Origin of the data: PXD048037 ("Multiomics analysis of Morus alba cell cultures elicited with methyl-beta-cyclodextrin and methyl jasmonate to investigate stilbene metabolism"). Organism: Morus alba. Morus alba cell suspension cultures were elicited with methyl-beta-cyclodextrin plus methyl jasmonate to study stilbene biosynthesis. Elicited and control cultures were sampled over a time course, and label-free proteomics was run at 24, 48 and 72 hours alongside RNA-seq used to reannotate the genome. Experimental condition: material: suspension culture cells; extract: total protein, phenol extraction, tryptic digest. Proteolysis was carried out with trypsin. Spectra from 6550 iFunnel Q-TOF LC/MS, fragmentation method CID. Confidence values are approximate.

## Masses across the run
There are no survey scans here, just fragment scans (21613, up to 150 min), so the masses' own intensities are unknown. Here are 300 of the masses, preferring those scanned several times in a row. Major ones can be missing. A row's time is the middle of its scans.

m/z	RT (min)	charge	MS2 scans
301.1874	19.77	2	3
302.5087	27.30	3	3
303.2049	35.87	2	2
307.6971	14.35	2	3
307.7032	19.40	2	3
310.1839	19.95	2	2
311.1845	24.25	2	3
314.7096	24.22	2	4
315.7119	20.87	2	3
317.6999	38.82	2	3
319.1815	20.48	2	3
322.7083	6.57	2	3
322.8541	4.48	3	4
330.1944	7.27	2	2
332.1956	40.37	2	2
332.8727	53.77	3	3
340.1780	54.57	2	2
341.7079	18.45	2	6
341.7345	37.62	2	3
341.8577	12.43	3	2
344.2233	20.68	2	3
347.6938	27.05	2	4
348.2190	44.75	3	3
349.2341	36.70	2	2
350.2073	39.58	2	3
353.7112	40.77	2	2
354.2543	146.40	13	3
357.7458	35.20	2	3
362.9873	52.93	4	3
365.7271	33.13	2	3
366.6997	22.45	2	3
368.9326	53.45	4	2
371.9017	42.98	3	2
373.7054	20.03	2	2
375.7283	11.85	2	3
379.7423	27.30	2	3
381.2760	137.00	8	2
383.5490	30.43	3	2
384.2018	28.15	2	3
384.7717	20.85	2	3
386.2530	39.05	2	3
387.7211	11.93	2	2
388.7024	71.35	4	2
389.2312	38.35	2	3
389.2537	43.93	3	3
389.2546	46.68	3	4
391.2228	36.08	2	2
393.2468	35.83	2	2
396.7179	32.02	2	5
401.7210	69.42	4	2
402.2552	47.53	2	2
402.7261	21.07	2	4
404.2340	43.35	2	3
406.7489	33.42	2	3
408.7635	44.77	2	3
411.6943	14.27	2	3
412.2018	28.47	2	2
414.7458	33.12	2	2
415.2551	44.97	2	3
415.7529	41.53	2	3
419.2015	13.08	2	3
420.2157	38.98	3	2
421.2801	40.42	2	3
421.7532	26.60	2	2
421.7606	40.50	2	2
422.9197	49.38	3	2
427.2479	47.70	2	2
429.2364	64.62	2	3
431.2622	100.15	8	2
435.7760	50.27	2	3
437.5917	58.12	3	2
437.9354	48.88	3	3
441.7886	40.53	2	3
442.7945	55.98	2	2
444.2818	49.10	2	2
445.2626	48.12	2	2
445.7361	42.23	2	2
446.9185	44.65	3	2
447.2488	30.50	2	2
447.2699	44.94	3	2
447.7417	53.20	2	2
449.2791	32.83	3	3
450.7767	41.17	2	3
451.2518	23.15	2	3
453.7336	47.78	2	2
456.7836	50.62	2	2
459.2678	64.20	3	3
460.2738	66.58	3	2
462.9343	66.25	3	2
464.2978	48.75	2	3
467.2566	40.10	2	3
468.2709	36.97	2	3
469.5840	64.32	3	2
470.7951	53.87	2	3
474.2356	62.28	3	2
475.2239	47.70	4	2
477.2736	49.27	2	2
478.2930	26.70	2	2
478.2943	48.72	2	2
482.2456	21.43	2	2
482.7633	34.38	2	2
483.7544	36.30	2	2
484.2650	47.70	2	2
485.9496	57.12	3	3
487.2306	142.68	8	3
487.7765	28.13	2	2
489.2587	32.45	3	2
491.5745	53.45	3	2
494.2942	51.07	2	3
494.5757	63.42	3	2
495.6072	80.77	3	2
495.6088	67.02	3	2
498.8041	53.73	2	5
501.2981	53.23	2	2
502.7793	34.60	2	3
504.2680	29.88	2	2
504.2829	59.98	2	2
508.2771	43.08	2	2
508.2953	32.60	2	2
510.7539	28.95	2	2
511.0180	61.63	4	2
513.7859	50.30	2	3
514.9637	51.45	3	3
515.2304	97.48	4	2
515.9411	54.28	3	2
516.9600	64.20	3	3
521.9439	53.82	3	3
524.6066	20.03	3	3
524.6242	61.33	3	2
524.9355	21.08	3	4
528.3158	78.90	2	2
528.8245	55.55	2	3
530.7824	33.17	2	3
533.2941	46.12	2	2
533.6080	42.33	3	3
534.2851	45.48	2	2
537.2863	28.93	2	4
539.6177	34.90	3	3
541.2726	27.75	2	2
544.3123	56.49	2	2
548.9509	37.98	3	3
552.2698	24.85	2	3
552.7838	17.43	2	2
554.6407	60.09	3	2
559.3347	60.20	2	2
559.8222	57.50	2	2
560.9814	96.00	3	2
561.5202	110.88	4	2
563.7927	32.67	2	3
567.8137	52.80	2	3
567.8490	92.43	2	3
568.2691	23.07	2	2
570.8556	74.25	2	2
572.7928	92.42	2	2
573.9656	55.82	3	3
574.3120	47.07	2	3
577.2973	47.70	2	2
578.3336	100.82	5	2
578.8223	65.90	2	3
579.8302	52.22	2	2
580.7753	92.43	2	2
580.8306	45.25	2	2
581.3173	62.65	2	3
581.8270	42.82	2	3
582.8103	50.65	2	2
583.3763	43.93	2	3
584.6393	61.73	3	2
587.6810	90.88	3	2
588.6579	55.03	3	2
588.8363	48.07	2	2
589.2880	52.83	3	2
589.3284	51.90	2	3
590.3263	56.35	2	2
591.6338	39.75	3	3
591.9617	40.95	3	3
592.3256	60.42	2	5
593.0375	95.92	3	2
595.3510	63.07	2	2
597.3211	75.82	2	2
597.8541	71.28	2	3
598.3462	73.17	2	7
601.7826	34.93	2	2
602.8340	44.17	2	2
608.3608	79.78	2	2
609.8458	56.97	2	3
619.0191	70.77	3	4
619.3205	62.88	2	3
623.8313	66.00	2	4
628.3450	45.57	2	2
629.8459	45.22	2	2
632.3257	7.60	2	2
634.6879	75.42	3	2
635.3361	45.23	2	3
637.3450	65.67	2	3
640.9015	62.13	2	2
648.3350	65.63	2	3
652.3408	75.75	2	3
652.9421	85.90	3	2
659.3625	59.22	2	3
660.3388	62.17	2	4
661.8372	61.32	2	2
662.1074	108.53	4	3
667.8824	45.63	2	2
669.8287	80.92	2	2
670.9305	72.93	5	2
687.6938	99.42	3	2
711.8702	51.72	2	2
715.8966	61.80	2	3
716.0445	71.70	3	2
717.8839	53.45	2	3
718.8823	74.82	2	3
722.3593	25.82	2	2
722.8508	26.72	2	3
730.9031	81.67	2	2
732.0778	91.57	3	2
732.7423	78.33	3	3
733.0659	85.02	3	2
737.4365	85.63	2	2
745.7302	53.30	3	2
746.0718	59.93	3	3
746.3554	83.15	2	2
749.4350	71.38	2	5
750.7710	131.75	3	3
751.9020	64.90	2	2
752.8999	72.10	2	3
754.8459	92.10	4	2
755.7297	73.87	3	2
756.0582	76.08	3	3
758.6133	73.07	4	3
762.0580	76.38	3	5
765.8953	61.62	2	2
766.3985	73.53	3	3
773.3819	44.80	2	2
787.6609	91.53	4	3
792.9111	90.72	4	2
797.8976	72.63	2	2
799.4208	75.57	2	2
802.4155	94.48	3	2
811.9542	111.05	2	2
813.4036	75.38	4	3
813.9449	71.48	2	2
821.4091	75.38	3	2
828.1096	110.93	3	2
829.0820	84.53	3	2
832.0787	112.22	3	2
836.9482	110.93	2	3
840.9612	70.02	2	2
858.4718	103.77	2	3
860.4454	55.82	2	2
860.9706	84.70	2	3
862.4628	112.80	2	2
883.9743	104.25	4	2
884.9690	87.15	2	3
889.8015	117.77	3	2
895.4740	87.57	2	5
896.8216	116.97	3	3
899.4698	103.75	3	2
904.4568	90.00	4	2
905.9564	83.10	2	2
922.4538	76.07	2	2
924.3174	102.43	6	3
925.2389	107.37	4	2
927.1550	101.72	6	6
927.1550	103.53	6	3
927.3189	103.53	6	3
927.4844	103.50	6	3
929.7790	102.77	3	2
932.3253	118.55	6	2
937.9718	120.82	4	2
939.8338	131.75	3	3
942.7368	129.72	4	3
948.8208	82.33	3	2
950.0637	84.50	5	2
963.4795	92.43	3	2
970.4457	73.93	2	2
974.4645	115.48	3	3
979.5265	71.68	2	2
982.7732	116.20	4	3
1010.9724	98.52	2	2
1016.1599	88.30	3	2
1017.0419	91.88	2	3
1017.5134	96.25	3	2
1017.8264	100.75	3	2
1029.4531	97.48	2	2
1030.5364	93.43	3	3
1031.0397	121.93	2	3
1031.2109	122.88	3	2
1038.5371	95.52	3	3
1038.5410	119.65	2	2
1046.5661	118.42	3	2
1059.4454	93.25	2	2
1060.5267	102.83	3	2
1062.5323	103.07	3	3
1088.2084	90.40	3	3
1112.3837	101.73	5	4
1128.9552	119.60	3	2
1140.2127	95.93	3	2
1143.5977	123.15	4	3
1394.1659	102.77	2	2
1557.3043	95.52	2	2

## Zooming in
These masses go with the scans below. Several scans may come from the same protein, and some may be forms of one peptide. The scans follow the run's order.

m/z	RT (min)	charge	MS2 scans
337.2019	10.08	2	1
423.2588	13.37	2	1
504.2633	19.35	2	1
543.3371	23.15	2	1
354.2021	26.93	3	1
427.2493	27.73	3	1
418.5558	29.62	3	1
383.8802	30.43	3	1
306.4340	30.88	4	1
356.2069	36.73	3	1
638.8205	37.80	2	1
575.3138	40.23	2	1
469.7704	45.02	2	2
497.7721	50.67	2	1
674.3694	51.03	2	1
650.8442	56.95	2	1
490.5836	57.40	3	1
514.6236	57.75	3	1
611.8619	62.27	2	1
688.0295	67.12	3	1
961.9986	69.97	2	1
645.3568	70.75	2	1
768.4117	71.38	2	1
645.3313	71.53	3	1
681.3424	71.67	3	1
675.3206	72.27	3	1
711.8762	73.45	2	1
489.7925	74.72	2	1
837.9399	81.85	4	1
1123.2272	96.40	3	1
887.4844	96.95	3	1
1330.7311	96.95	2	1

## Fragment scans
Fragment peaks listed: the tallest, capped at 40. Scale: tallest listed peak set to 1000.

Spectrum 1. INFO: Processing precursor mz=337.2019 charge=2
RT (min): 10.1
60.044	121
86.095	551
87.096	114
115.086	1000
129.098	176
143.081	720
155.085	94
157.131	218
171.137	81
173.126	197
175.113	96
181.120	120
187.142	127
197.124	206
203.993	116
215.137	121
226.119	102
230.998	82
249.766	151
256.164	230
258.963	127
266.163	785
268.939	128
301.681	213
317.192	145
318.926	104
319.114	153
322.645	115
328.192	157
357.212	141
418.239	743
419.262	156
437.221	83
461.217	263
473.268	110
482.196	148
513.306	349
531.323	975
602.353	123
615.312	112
Marked peaks:
317.192 y3
418.239 y4
531.323 y5
266.163 y5^2
602.353 y6
301.681 y6^2
143.081 b2
256.164 b3
357.212 b4
513.306 y5-H2O
115.086 a2
328.192 precursor-H2O^2
187.142 internal LT-CO
215.137 internal LT
86.095 imm. L/I
Proposed peptide: AALTAAR
Estimated confidence: moderate, 80%
Close rivals: something else (very low, 20%)
From: 26S proteasome non-ATPase regulatory subunit 11 (L484_020511, W9SB87, Morus notabilis), if the peptide is right

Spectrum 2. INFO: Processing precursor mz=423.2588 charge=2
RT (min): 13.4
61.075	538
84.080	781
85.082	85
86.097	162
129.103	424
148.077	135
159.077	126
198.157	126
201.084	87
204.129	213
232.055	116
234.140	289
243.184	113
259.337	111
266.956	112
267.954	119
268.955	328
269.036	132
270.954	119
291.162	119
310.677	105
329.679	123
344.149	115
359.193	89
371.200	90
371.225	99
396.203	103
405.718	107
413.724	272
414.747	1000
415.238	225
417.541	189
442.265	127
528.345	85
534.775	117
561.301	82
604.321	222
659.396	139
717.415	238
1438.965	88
Marked peaks:
291.162 y3
604.321 y6
717.415 y7
442.265 b4
129.103 y1-H2O
414.747 precursor-NH3^2
84.080 imm. K-NH3
86.097 imm. L/I
85.082 imm. K-NH3 M+1
Proposed peptide: KLAEISGK
Estimated confidence: high, 95%
From: Phosphoglycerate kinase (L484_003013, W9QWX1, Morus notabilis)

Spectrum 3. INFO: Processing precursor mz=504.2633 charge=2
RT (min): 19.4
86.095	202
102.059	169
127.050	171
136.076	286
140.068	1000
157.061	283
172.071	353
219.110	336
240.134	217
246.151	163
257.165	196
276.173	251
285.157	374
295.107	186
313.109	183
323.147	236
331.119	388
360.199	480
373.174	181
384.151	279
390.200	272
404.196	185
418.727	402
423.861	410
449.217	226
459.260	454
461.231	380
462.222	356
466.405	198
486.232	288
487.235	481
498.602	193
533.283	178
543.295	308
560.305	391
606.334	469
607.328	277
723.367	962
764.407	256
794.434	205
Marked peaks:
390.200 y3
461.231 y4
560.305 y5
723.367 y6
418.727 y7^2
172.071 b2
285.157 b3
373.174 y3-NH3
257.165 a3
86.095 imm. L/I
136.076 imm. Y
Proposed peptide: GNIYVADQK
Estimated confidence: very high, 98%
From: NHL repeat-containing protein 2 (L484_027807, W9RD48, Morus notabilis)

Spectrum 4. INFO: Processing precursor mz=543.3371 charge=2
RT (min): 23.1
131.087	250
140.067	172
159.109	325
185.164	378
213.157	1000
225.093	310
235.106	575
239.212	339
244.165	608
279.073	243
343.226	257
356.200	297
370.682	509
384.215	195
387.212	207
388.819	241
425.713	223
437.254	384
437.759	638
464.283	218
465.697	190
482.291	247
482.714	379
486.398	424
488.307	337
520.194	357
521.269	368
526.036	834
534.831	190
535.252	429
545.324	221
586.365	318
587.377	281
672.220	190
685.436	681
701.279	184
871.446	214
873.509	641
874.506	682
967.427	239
Marked peaks:
244.165 y2
586.365 y5
685.436 y6
343.226 y6^2
873.509 y8
437.254 y8^2
213.157 b2
482.291 b5-H2O
185.164 a2
534.831 precursor-NH3^2
874.506 y8 M+1
Proposed peptide: VISTVVSRPK
Estimated confidence: high, 90%
From: Polyphenol oxidase (L484_012127, W9S222, Morus notabilis)

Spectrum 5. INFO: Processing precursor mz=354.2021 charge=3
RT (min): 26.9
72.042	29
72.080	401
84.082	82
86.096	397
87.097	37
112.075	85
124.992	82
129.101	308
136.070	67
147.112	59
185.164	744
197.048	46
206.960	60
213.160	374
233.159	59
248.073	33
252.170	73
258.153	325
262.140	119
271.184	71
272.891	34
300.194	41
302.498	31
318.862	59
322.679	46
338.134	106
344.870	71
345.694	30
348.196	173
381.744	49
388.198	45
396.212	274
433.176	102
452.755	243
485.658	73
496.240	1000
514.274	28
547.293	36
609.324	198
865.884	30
Marked peaks:
258.153 y4^2
322.679 y5^2
396.212 y6^2
452.755 y7^2
252.170 b2-H2O
129.101 a1
348.196 precursor-H2O^3
86.096 imm. L/I
Proposed peptide: K(+27.99)LFESRPR
Estimated confidence: very low, 35%
Close rivals: (+27.99)-KLFESRPR (very low, 25%); something else (low, 40%)
Positional isomers that this scan does not fully resolve.
From: glutathione transferase (L484_009075, W9QWQ9, Morus notabilis), if the peptide is right

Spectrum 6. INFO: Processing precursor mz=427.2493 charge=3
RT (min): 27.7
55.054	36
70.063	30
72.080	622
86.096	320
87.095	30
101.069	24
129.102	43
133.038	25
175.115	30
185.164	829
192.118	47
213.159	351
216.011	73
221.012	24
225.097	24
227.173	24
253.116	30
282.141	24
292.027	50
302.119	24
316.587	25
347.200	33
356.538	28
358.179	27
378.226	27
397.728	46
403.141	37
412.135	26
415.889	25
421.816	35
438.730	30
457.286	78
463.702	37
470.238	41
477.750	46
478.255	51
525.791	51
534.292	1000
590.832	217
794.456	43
Marked peaks:
457.286 y4
794.456 y7
397.728 y7^2
477.750 y8^2
534.292 y9^2
590.832 y10^2
213.159 b2
129.102 y1-H2O
185.164 a2
225.097 internal SH
227.173 internal IL
70.063 imm. P
72.080 imm. V
86.096 imm. L/I
478.255 y8^2 M+1
Proposed peptide: VILC(+57.02)SHLGRPK
Estimated confidence: very high, 99%
From: Phosphoglycerate kinase (L484_003013, W9QWX1, Morus notabilis)

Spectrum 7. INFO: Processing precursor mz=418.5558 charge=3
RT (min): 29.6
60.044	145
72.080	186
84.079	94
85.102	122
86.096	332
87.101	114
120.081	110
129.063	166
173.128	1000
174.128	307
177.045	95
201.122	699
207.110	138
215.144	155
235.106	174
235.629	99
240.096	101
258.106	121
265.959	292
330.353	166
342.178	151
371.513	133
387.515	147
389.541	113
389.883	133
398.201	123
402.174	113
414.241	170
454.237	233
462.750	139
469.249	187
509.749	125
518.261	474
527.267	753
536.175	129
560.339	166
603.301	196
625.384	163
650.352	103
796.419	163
Marked peaks:
469.249 y4
342.178 y6^2
796.419 y7
462.750 y8^2
527.267 y9^2
389.541 y10^3
201.122 b2
454.237 y8-NH3^2
518.261 y9-H2O^2
60.044 a1
173.128 a2
240.096 internal EQ-H2O
258.106 internal EQ
72.080 imm. V
84.079 imm. K-NH3
86.096 imm. L/I
Proposed peptide: SLEQLDVAHNK
Estimated confidence: very high, 99%
From: Cell wall hydroxyproline-rich glycoprotein (L484_024423, W9S7U2, Morus notabilis)

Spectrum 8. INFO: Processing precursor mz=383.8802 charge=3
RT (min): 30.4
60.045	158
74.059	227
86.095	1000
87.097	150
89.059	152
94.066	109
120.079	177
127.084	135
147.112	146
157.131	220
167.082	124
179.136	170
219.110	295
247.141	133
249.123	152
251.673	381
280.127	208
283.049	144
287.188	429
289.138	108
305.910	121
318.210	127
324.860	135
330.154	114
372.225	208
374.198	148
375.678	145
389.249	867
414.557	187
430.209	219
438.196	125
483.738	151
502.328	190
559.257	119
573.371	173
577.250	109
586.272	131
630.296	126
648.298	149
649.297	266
Marked peaks:
147.112 y1
74.059 y1^2
318.210 y2
389.249 y3
502.328 y4
251.673 y4^2
573.371 y5
287.188 y5^2
219.110 b2
577.250 b6
648.298 b7
372.225 y3-NH3
430.209 b5-H2O
559.257 b6-H2O
630.296 b7-H2O
86.095 imm. L/I
120.079 imm. F
87.097 imm. L/I M+1
Proposed peptide: FAAGTEAIAK(+43.01)K
Estimated confidence: moderate, 80%
Close rivals: FAAGTEAIAKK(+43.01) (very low, 10%)
Positional isomers that this scan does not fully resolve.
From: Phosphoglycerate kinase (L484_003013, W9QWX1, Morus notabilis)

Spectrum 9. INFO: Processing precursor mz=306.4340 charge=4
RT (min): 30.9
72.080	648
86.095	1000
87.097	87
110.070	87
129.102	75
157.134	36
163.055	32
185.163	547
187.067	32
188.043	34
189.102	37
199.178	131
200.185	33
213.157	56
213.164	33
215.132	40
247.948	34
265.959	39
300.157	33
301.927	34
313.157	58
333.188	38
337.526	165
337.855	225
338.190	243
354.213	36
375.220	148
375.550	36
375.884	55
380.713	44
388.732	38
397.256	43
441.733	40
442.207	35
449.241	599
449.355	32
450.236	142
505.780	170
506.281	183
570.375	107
Compared with scan 6, this peptide measures about 57.02 Da lighter. The peaks in common include that scan's b2. Moved by the same mass, divided by the ion's charge: scan 6's y8^2 to 449.241, y9^2 to 505.780.
Marked peaks:
570.375 y5
354.213 y6^2
449.241 y8^2
505.780 y9^2
337.526 y9^3
375.220 y10^3
213.157 b2
129.102 y1-H2O
388.732 y7-H2O^2
185.163 a2
301.927 precursor-H2O^4
72.080 imm. V
86.095 imm. L/I
110.070 imm. H
87.097 imm. L/I M+1
506.281 y9^2 M+1
Proposed peptide: VILCSHLGRPK
Estimated confidence: high, 90%
From: Phosphoglycerate kinase (L484_003013, W9QWX1, Morus notabilis)

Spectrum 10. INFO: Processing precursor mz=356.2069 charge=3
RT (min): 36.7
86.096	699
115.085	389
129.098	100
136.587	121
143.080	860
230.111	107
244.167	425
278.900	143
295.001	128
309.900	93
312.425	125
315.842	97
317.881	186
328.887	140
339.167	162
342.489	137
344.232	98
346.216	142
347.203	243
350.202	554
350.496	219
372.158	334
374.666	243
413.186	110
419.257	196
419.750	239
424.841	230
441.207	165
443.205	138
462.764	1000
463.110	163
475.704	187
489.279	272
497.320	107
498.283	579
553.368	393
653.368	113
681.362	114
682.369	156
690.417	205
Marked peaks:
244.167 y2
553.368 y5
690.417 y6
419.257 y7^2
462.764 y8^2
498.283 y9^2
143.080 b2
230.111 b3
489.279 y9-H2O^2
115.085 a2
350.202 precursor-H2O^3
86.096 imm. L/I
Proposed peptide: AASFHPLVPK
Estimated confidence: very high, 99%
From: Agmatine coumaroyltransferase (L484_021032, W9QTK2, Morus notabilis)

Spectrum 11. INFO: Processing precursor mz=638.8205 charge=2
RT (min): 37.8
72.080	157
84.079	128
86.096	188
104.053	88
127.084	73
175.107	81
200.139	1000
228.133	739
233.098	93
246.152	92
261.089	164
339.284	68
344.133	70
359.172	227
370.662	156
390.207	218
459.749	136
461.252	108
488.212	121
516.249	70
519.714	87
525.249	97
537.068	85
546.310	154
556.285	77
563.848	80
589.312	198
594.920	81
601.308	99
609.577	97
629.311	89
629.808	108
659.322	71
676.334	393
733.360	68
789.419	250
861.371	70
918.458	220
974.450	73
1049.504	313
Marked peaks:
246.152 y2
390.207 y4
461.252 y5
589.312 y6
676.334 y7
789.419 y8
918.458 y9
1049.504 y10
525.249 y10^2
228.133 b2
359.172 b3
488.212 b4
601.308 b5
974.450 b9
659.322 y7-NH3
516.249 y10-H2O^2
200.139 a2
629.808 precursor-H2O^2
261.089 internal ME
86.096 imm. L/I
104.053 imm. M
Proposed peptide: NIMEISQASGAR
Estimated confidence: very high, 99%
From: RNA-binding protein Nova-1 (L484_007994, W9QT90, Morus notabilis)

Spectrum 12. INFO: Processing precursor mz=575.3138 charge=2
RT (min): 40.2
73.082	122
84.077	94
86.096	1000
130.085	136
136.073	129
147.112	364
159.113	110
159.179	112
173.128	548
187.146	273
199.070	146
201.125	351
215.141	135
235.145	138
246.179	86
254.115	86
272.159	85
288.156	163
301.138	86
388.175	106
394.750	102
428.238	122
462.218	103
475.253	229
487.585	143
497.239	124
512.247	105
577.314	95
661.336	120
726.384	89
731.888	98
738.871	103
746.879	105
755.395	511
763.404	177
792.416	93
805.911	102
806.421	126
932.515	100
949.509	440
Marked peaks:
147.112 y1
246.179 y2
763.404 y6
949.509 y8
475.253 y8^2
201.125 b2
288.156 b3
130.085 y1-NH3
173.128 a2
Proposed peptide: TVSVNQFQVK
Estimated confidence: high, 90%
From: Heat shock 70 kDa protein 17 (L484_017703, W9SM97, Morus notabilis)

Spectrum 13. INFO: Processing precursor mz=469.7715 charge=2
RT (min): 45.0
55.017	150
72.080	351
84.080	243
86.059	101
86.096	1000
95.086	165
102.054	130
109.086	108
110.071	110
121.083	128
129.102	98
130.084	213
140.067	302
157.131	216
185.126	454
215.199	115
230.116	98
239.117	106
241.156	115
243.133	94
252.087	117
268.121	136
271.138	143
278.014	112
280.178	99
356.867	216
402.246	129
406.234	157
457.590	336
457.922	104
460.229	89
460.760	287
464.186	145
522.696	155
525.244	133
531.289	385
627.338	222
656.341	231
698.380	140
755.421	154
Marked peaks:
627.338 y5
698.380 y6
406.234 y7^2
241.156 b2
129.102 y1-H2O
130.084 y1-NH3
460.760 precursor-H2O^2
72.080 imm. V
84.080 imm. K-NH3
86.096 imm. L/I
102.054 imm. E
110.071 imm. H
Proposed peptide: (+27.99)-VLATLHEK
Estimated confidence: very low, 25%
Close rivals: something else (moderate, 75%)
From: glutathione transferase (L484_009075, W9QWQ9, Morus notabilis), if the peptide is right

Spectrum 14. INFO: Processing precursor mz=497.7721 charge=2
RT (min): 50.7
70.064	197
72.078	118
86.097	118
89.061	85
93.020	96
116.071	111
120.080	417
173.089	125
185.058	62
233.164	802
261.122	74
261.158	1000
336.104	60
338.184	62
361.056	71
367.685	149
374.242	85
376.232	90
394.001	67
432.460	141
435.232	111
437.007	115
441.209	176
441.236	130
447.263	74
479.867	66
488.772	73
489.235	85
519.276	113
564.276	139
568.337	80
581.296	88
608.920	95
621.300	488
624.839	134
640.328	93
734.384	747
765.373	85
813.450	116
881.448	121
Marked peaks:
338.184 y2
435.232 y3
564.276 y4
621.300 y5
734.384 y6
881.448 y7
441.236 y7^2
261.158 b2
374.242 b3
233.164 a2
488.772 precursor-H2O^2
261.122 internal PY
70.064 imm. P
86.097 imm. L/I
120.080 imm. F
Proposed peptide: LFLGEPYR
Estimated confidence: very high, 99%
From: Polyphenol oxidase (L484_012127, W9S222, Morus notabilis)

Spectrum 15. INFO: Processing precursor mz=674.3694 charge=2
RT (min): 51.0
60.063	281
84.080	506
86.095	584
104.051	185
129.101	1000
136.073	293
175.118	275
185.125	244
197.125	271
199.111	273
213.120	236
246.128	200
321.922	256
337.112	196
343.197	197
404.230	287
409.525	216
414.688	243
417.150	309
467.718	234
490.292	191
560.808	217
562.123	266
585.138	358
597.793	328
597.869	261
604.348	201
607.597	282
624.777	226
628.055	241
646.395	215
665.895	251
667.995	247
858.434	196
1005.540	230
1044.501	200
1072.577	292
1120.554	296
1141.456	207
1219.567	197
Marked peaks:
175.118 y1
490.292 y4
646.395 y6
1005.540 y9
1120.554 y10
343.197 b3
858.434 b8
1072.577 b10
84.080 imm. K-NH3
86.095 imm. L/I
104.051 imm. M
Proposed peptide: KVDMLDGVTITR
Estimated confidence: very high, 99%
From: 60S ribosomal protein L9 (L484_000672, W9SMP3, Morus notabilis)

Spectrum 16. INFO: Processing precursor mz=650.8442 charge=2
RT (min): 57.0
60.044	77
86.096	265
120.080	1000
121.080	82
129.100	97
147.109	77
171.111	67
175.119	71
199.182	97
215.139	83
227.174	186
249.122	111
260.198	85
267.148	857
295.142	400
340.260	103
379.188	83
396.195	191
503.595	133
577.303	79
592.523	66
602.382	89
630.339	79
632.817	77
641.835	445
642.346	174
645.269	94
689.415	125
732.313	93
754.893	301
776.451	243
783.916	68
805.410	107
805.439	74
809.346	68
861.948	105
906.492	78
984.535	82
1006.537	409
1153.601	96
Marked peaks:
260.198 y2
602.382 y6
689.415 y7
776.451 y8
1006.537 y10
1153.601 y11
577.303 y11^2
295.142 b2
396.195 b3
129.100 y1-H2O
809.346 b8-H2O
267.148 a2
641.835 precursor-H2O^2
215.139 internal TL
227.174 internal LL
249.122 internal FT
60.044 imm. S
86.096 imm. L/I
120.080 imm. F
Proposed peptide: FFTESSGATLLK
Estimated confidence: very high, 99%
From: non-reducing end alpha-L-arabinofuranosidase (L484_027934, W9SI03, Morus notabilis)

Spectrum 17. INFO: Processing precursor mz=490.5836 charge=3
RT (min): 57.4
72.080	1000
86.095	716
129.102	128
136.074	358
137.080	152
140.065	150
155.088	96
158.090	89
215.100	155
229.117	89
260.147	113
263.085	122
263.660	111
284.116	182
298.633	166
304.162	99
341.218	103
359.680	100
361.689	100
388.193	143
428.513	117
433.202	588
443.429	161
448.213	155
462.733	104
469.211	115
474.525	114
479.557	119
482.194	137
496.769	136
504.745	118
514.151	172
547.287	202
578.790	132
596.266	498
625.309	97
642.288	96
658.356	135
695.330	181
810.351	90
Marked peaks:
304.162 y2
433.202 y3
596.266 y4
298.633 y4^2
695.330 y5
810.351 y6
448.213 b3
547.287 b4
388.193 b6^2
158.090 y1-NH3
215.100 internal DV
229.117 internal LD
72.080 imm. V
86.095 imm. L/I
136.074 imm. Y
Proposed peptide: FEK(+43.01)VLDVYEER
Estimated confidence: moderate, 65%
Close rivals: (+43.01)-FEKVLDVYEER (very low, 20%)
Positional isomers that this scan does not fully resolve.
From: glutathione transferase (L484_009075, W9QWQ9, Morus notabilis)

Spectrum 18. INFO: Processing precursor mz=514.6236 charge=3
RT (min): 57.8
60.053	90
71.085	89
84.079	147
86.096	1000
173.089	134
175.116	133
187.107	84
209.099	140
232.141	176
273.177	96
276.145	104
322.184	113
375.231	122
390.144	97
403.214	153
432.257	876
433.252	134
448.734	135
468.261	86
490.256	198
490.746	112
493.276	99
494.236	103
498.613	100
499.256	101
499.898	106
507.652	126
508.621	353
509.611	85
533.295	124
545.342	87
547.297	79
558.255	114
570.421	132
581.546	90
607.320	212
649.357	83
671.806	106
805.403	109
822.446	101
Marked peaks:
175.116 y1
375.231 y3
432.257 y4
545.342 y5
273.177 y5^2
649.357 y12^2
448.734 b8^2
499.256 b9^2
490.256 b9-H2O^2
490.746 b9-NH3^2
547.297 b10-NH3^2
508.621 precursor-H2O^3
187.107 internal VS
86.096 imm. L/I
Proposed peptide: MLTHVSLNTIGISR
Estimated confidence: high, 90%
From: Tryptophan aminotransferase-related protein 4 (L484_001340, W9SR96, Morus notabilis)

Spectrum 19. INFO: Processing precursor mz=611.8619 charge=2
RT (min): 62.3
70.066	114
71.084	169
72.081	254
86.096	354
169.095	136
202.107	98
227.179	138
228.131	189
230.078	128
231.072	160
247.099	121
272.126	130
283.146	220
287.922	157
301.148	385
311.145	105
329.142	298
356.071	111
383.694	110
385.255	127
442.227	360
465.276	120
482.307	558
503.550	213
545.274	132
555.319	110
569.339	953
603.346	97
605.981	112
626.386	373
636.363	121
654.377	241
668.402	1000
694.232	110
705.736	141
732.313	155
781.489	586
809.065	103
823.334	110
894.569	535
Marked peaks:
385.255 y3
482.307 y4
569.339 y5
668.402 y6
781.489 y7
894.569 y8
230.078 b3
329.142 b4
442.227 b5
555.319 b6
654.377 b7
465.276 y4-NH3
636.363 b7-H2O
301.148 a4
626.386 a7
603.346 precursor-NH3^2
70.066 imm. P
72.081 imm. V
86.096 imm. L/I
Proposed peptide: GDGVILVSPPLR
Estimated confidence: very high, 99%
From: Sm domain-containing protein (L484_016776, W9S4C7, Morus notabilis)

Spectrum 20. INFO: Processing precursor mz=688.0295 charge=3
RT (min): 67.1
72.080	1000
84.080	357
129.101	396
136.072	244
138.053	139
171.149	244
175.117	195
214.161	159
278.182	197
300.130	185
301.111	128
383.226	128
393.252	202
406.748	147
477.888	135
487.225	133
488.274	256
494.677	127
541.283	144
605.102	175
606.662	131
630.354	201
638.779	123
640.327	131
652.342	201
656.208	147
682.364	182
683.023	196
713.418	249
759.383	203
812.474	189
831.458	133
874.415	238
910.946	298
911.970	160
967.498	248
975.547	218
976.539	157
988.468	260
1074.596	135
Marked peaks:
175.117 y1
541.283 y5
759.383 y7
874.415 y8
988.468 y9
910.946 y17^2
967.498 y18^2
713.418 b7
812.474 b8
406.748 b8^2
975.547 b9
488.274 b9^2
652.342 b12^2
383.226 b4-NH3
682.364 precursor-NH3^3
301.111 internal NDA
72.080 imm. V
84.080 imm. K-NH3
Proposed peptide: KLASLAEVYVNDAFGTAHR
Estimated confidence: high, 95%
Close rivals: KLASLADLYVNDAFGTAHR (very low, 5%)
More than one peptide fits the precursor and some of the fragments.
From: Phosphoglycerate kinase (L484_003013, W9QWX1, Morus notabilis)

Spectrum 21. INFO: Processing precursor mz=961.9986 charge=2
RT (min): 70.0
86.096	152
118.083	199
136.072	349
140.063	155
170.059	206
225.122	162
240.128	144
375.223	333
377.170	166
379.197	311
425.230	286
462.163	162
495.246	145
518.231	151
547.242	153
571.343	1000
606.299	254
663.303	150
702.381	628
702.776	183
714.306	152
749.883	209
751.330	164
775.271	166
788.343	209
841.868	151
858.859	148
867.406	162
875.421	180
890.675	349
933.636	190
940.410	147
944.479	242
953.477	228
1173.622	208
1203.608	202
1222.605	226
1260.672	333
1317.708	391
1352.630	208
Marked peaks:
375.223 y3
571.343 y5
702.381 y6
1260.672 y12
1317.708 y13
606.299 b6
663.303 b7
1352.630 b14
1203.608 b13-H2O
953.477 precursor-NH3^2
86.096 imm. L/I
Proposed peptide: VGYSAQGSGSTLIMPVLDK
Estimated confidence: high, 90%
From: Proteasome subunit beta (L484_022430, W9QSD8, Morus notabilis)

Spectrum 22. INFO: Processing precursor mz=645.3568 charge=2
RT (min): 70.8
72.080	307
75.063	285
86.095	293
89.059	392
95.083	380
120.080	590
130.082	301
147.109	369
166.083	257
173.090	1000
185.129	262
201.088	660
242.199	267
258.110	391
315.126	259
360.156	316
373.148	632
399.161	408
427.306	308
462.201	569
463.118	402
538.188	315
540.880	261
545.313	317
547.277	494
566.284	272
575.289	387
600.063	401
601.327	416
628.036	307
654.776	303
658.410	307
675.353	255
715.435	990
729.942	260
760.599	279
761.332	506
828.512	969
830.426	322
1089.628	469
Marked peaks:
658.410 y6
715.435 y7
828.512 y8
1089.628 y11
545.313 y11^2
201.088 b2
258.110 b3
315.126 b4
462.201 b5
575.289 b6
601.327 y12-NH3^2
173.090 a2
72.080 imm. V
86.095 imm. L/I
120.080 imm. F
Proposed peptide: AEGGFLGADVILK
Estimated confidence: very high, 99%
From: Aminomethyltransferase (L484_014190, W9RJW9, Morus notabilis)

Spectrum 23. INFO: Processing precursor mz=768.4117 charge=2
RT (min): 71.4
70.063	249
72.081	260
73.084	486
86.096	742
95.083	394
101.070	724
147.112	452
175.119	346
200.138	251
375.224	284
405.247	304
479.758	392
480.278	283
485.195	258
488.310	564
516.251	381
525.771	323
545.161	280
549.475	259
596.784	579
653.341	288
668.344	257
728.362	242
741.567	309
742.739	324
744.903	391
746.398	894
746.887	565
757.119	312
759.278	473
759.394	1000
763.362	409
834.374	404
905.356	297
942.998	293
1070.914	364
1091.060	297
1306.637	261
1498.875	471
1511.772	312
Marked peaks: no ion series assigned
Proposed peptide: unknown

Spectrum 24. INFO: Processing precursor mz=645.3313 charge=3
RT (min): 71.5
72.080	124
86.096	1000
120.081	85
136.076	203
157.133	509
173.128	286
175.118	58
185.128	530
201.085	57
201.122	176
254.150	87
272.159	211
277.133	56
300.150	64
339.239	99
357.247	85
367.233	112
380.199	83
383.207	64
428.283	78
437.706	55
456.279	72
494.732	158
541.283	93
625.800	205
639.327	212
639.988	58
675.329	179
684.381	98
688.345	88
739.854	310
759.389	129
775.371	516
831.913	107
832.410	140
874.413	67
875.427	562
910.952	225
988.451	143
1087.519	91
Relative to scan 20, the neutral mass is about 128.09 Da lighter. Shared peaks include scan 20's y1, y5, y7, y8, y9 and y17^2. Shifted by that mass: scan 20's b8 to 684.381 (b7 here).
Marked peaks:
175.118 y1
383.207 y3
541.283 y5
688.345 y6
759.389 y7
380.199 y7^2
874.413 y8
437.706 y8^2
988.451 y9
494.732 y9^2
1087.519 y10
625.800 y11^2
675.329 y12^2
739.854 y13^2
775.371 y14^2
831.913 y15^2
875.427 y16^2
910.952 y17^2
185.128 b2
272.159 b3
456.279 b5
684.381 b7
254.150 b3-H2O
367.233 b4-H2O
157.133 a2
428.283 a5
639.327 precursor-H2O^3
173.128 internal SL-CO
201.085 internal AE
201.122 internal SL
72.080 imm. V
86.096 imm. L/I
120.081 imm. F
136.076 imm. Y
832.410 y15^2 M+1
Proposed peptide: LASLAEVYVNDAFGTAHR
Estimated confidence: high, 90%
Close rivals: LASLADLYVNDAFGTAHR (very low, 5%)
More than one peptide fits the precursor and some of the fragments.
From: Phosphoglycerate kinase (L484_003013, W9QWX1, Morus notabilis)

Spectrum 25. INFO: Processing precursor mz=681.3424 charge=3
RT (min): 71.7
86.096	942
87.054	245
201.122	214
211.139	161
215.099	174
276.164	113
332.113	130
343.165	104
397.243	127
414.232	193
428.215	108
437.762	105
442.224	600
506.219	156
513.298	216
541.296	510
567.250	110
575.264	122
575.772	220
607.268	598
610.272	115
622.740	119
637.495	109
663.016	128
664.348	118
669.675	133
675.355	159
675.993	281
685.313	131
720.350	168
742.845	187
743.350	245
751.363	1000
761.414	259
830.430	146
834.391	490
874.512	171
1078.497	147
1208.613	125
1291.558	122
Marked peaks:
276.164 y2
506.219 y4
607.268 y5
720.350 y6
834.391 y7
1291.558 y11
751.363 y13^2
215.099 b2
442.224 b4
541.296 b5
1208.613 b11
742.845 y13-NH3^2
1078.497 b10-NH3
414.232 a4
513.298 a5
86.096 imm. L/I
87.054 imm. N
743.350 y13-NH3^2 M+1
Proposed peptide: VDLNVPLDDNLNITDDTR
Estimated confidence: very high, 99%
From: Phosphoglycerate kinase (L484_003013, W9QWX1, Morus notabilis)

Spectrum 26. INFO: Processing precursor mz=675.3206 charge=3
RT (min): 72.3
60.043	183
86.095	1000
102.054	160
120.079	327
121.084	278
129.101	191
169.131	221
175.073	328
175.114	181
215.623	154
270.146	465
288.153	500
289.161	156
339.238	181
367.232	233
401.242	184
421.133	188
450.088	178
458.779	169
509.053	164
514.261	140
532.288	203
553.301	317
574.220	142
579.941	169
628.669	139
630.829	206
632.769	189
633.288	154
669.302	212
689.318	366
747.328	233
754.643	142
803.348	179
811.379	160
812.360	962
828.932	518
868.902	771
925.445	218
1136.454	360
Marked peaks:
1136.454 y9
632.769 y10^2
689.318 y11^2
812.360 y13^2
868.902 y14^2
925.445 y15^2
175.073 b2
288.153 b3
401.242 b4
532.288 b5
129.101 y1-H2O
803.348 y13-H2O^2
270.146 b3-H2O
514.261 b5-H2O
60.043 a1
669.302 precursor-H2O^3
86.095 imm. L/I
102.054 imm. E
Proposed peptide: SSILMDIKPWDDETDMK
Estimated confidence: high, 90%
From: Elongation factor 1-beta 1 (L484_022530, W9R533, Morus notabilis)

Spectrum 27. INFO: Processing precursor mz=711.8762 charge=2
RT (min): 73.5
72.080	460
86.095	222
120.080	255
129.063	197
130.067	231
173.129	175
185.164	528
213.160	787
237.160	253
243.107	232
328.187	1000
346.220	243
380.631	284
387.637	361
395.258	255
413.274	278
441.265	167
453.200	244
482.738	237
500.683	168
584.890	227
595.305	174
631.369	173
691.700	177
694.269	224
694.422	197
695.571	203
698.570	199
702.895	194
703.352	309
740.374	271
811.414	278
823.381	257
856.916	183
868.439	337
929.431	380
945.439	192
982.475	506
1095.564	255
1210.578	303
Marked peaks:
740.374 y6
811.414 y7
868.439 y8
982.475 y9
1095.564 y10
1210.578 y11
213.160 b2
328.187 b3
441.265 b4
482.738 y9-H2O^2
595.305 b6-NH3
185.164 a2
413.274 a4
703.352 precursor-NH3^2
243.107 internal NGA
72.080 imm. V
86.095 imm. L/I
120.080 imm. F
Proposed peptide: VLDINGATCFLTR
Estimated confidence: very high, 99%
From: Aminomethyltransferase (L484_014190, W9RJW9, Morus notabilis)

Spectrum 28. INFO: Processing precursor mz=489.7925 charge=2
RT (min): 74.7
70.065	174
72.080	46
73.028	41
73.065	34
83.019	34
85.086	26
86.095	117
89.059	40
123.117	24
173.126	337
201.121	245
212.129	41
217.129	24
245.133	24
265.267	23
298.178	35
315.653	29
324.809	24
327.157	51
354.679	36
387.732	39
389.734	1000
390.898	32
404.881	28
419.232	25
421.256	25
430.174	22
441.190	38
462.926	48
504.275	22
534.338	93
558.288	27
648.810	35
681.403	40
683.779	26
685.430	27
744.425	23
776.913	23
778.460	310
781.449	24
Marked peaks:
421.256 y3
534.338 y4
681.403 y5
778.460 y6
389.734 y6^2
201.121 b2
298.178 b3
173.126 a2
70.065 imm. P
72.080 imm. V
86.095 imm. L/I
Proposed peptide: TVPFLFVR
Estimated confidence: high, 95%
From: Sm domain-containing protein (L484_016776, W9S4C7, Morus notabilis)

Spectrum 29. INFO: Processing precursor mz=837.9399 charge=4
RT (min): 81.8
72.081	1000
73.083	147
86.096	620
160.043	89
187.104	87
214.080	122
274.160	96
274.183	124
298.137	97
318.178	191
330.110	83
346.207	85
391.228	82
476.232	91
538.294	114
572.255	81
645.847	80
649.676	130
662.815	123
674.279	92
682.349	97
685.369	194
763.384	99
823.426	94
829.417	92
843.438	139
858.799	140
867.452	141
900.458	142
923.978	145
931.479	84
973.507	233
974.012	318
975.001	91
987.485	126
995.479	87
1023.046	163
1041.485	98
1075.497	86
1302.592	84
Marked peaks:
274.183 y2
538.294 y4
685.369 y5
843.438 y7
900.458 y8
987.485 y9
867.452 b16^2
923.978 b17^2
1023.046 b19^2
72.081 imm. V
86.096 imm. L/I
73.083 imm. V M+1
Proposed peptide: LKIN(+0.98)PHSVMLRPGSSDLVVLDSSGSAFYTVR isolated at M+2
Estimated confidence: high, 90%
From: NHL repeat-containing protein 2 (L484_027807, W9RD48, Morus notabilis)

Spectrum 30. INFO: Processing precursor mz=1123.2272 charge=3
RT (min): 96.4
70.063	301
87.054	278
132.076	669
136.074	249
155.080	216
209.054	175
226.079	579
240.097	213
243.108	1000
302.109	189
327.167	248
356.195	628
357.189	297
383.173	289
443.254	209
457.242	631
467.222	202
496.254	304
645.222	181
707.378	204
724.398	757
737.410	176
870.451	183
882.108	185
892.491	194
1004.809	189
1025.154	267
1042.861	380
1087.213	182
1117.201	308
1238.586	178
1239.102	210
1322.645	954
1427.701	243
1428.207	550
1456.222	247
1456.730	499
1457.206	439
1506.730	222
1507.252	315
Marked peaks:
870.451 y8
1238.586 y22^2
1322.645 y24^2
1427.701 y26^2
1456.222 y27^2
1506.730 y28^2
243.108 b2
356.195 b3
457.242 b4
724.398 b7
892.491 b9
226.079 b2-NH3
496.254 b5-H2O
707.378 b7-NH3
87.054 a1
1117.201 precursor-H2O^3
70.063 imm. P
136.074 imm. Y
1428.207 y26^2 M+1
1456.730 y27^2 M+1
Proposed peptide: NQLTGPIPASFGDLTGDNFYLYLSHNQLSGK
Estimated confidence: low, 60%
Close rivals: something else (low, 40%)
From: Polygalacturonase inhibitor (L484_028061, W9SWB8, Morus notabilis), if the peptide is right

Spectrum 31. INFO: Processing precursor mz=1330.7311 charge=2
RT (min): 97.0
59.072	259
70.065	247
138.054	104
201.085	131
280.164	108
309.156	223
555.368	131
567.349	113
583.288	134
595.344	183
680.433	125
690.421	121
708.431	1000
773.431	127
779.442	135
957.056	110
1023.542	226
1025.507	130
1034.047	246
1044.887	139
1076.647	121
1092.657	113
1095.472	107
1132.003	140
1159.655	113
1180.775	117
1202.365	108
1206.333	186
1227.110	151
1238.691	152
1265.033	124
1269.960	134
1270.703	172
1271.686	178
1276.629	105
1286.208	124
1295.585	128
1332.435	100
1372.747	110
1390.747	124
Marked peaks:
773.431 y7
1270.703 y12
1238.691 y24^2
595.344 b6
708.431 b7
1390.747 b14
690.421 b7-H2O
1271.686 b13-H2O
1372.747 b14-H2O
567.349 a6
680.433 a7
70.065 imm. P
Proposed peptide: SPSPLLLPAQDAVTPLSEADAIDLVK
Estimated confidence: low, 60%
Close rivals: something else (low, 40%)
From: Proteasome subunit beta (L484_022430, W9QSD8, Morus notabilis), if the peptide is right

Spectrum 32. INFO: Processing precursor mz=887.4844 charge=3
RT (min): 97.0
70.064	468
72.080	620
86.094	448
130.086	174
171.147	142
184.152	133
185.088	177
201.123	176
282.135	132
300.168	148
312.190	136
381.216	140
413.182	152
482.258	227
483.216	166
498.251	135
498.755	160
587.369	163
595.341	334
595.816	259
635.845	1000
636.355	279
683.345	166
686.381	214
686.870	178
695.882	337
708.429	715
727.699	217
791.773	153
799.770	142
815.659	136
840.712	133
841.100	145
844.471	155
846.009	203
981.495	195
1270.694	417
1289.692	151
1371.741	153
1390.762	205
Marked peaks:
587.369 y5
844.471 y8
1270.694 y12
635.845 y12^2
1371.741 y13
686.381 y13^2
482.258 b5
595.341 b6
708.429 b7
1289.692 b13
1390.762 b14
130.086 y1-NH3
201.123 internal VT
312.190 internal TPL
483.216 internal PAQDA
498.251 internal PLSEA
70.064 imm. P
72.080 imm. V
86.094 imm. L/I
Proposed peptide: SPSPLLLPAQDAVTPLSEADAIDLVK
Estimated confidence: high, 90%
From: Proteasome subunit beta (L484_022430, W9QSD8, Morus notabilis)

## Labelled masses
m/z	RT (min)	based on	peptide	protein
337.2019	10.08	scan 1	AALTAAR (uncertain)	26S proteasome non-ATPase regulatory subunit 11 (W9SB87), if the peptide is right
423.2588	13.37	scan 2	KLAEISGK	Phosphoglycerate kinase (W9QWX1)
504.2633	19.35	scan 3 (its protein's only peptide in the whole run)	GNIYVADQK	NHL repeat-containing protein 2 (W9RD48) (rests on one peptide)
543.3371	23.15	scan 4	VISTVVSRPK	Polyphenol oxidase (W9S222)
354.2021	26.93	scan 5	K(+27.99)LFESRPR (only a guess)	glutathione transferase (W9QWQ9), if the peptide is right
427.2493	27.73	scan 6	VILC(+57.02)SHLGRPK	Phosphoglycerate kinase (W9QWX1)
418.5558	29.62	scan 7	SLEQLDVAHNK	Cell wall hydroxyproline-rich glycoprotein (W9S7U2)
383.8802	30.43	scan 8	FAAGTEAIAK(+43.01)K (site uncertain)	Phosphoglycerate kinase (W9QWX1)
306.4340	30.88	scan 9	VILCSHLGRPK	Phosphoglycerate kinase (W9QWX1)
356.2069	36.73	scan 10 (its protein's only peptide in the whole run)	AASFHPLVPK	Agmatine coumaroyltransferase (W9QTK2) (rests on one peptide)
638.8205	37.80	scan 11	NIMEISQASGAR	RNA-binding protein Nova-1 (W9QT90)
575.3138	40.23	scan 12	TVSVNQFQVK	Heat shock 70 kDa protein 17 (W9SM97)
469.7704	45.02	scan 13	(+27.99)-VLATLHEK (only a guess)	glutathione transferase (W9QWQ9), if the peptide is right
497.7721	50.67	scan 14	LFLGEPYR	Polyphenol oxidase (W9S222)
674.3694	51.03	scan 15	KVDMLDGVTITR	60S ribosomal protein L9 (W9SMP3)
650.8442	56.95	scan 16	FFTESSGATLLK	non-reducing end alpha-L-arabinofuranosidase (W9SI03)
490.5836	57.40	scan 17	FEK(+43.01)VLDVYEER (site uncertain)	glutathione transferase (W9QWQ9)
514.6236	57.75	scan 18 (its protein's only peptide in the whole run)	MLTHVSLNTIGISR	Tryptophan aminotransferase-related protein 4 (W9SR96) (rests on one peptide)
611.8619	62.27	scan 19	GDGVILVSPPLR	Sm domain-containing protein (W9S4C7)
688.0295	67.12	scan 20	KLASLAEVYVNDAFGTAHR	Phosphoglycerate kinase (W9QWX1)
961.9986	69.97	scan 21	VGYSAQGSGSTLIMPVLDK	Proteasome subunit beta (W9QSD8)
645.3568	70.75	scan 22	AEGGFLGADVILK	Aminomethyltransferase (W9RJW9)
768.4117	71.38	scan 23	unassigned	-
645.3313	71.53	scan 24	LASLAEVYVNDAFGTAHR	Phosphoglycerate kinase (W9QWX1)
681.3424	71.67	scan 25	VDLNVPLDDNLNITDDTR	Phosphoglycerate kinase (W9QWX1)
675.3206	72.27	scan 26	SSILMDIKPWDDETDMK	Elongation factor 1-beta 1 (W9R533)
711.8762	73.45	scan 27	VLDINGATCFLTR	Aminomethyltransferase (W9RJW9)
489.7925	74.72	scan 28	TVPFLFVR	Sm domain-containing protein (W9S4C7)
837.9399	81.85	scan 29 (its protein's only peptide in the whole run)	LKIN(+0.98)PHSVMLRPGSSDLVVLDSSGSAFYTVR isolated at M+2	NHL repeat-containing protein 2 (W9RD48) (rests on one peptide)
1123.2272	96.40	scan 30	NQLTGPIPASFGDLTGDNFYLYLSHNQLSGK (uncertain)	Polygalacturonase inhibitor (W9SWB8), if the peptide is right
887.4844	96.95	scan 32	SPSPLLLPAQDAVTPLSEADAIDLVK	Proteasome subunit beta (W9QSD8)
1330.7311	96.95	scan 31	SPSPLLLPAQDAVTPLSEADAIDLVK (uncertain)	Proteasome subunit beta (W9QSD8), if the peptide is right

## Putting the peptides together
- Scans 2, 6, 8, 9, 20, 24 and 25: 6 peptides of Phosphoglycerate kinase (L484_003013, W9QWX1, Morus notabilis). These scans cover residues 24-41, 59-69, 137-155 and 332-349 of its 401 residues.
- Scans 3 and 29: 2 peptides of NHL repeat-containing protein 2 (L484_027807, W9RD48, Morus notabilis). These scans cover residues 44-74 and 117-125 of its 423 residues.
- Scans 4 and 14: 2 peptides of Polyphenol oxidase (L484_012127, W9S222, Morus notabilis). These scans cover residues 304-311 and 472-481 of its 592 residues.
- Scans 19 and 28: 2 peptides of Sm domain-containing protein (L484_016776, W9S4C7, Morus notabilis). These scans cover residues 77-96 of its 98 residues.
- Scans 21 and 32: 2 peptides of Proteasome subunit beta (L484_022430, W9QSD8, Morus notabilis). These scans cover residues 139-157 and 161-186 of its 223 residues. Scan 31 may belong here too.
- Scans 22 and 27: 2 peptides of Aminomethyltransferase (L484_014190, W9RJW9, Morus notabilis). These scans cover residues 212-224 and 302-314 of its 407 residues.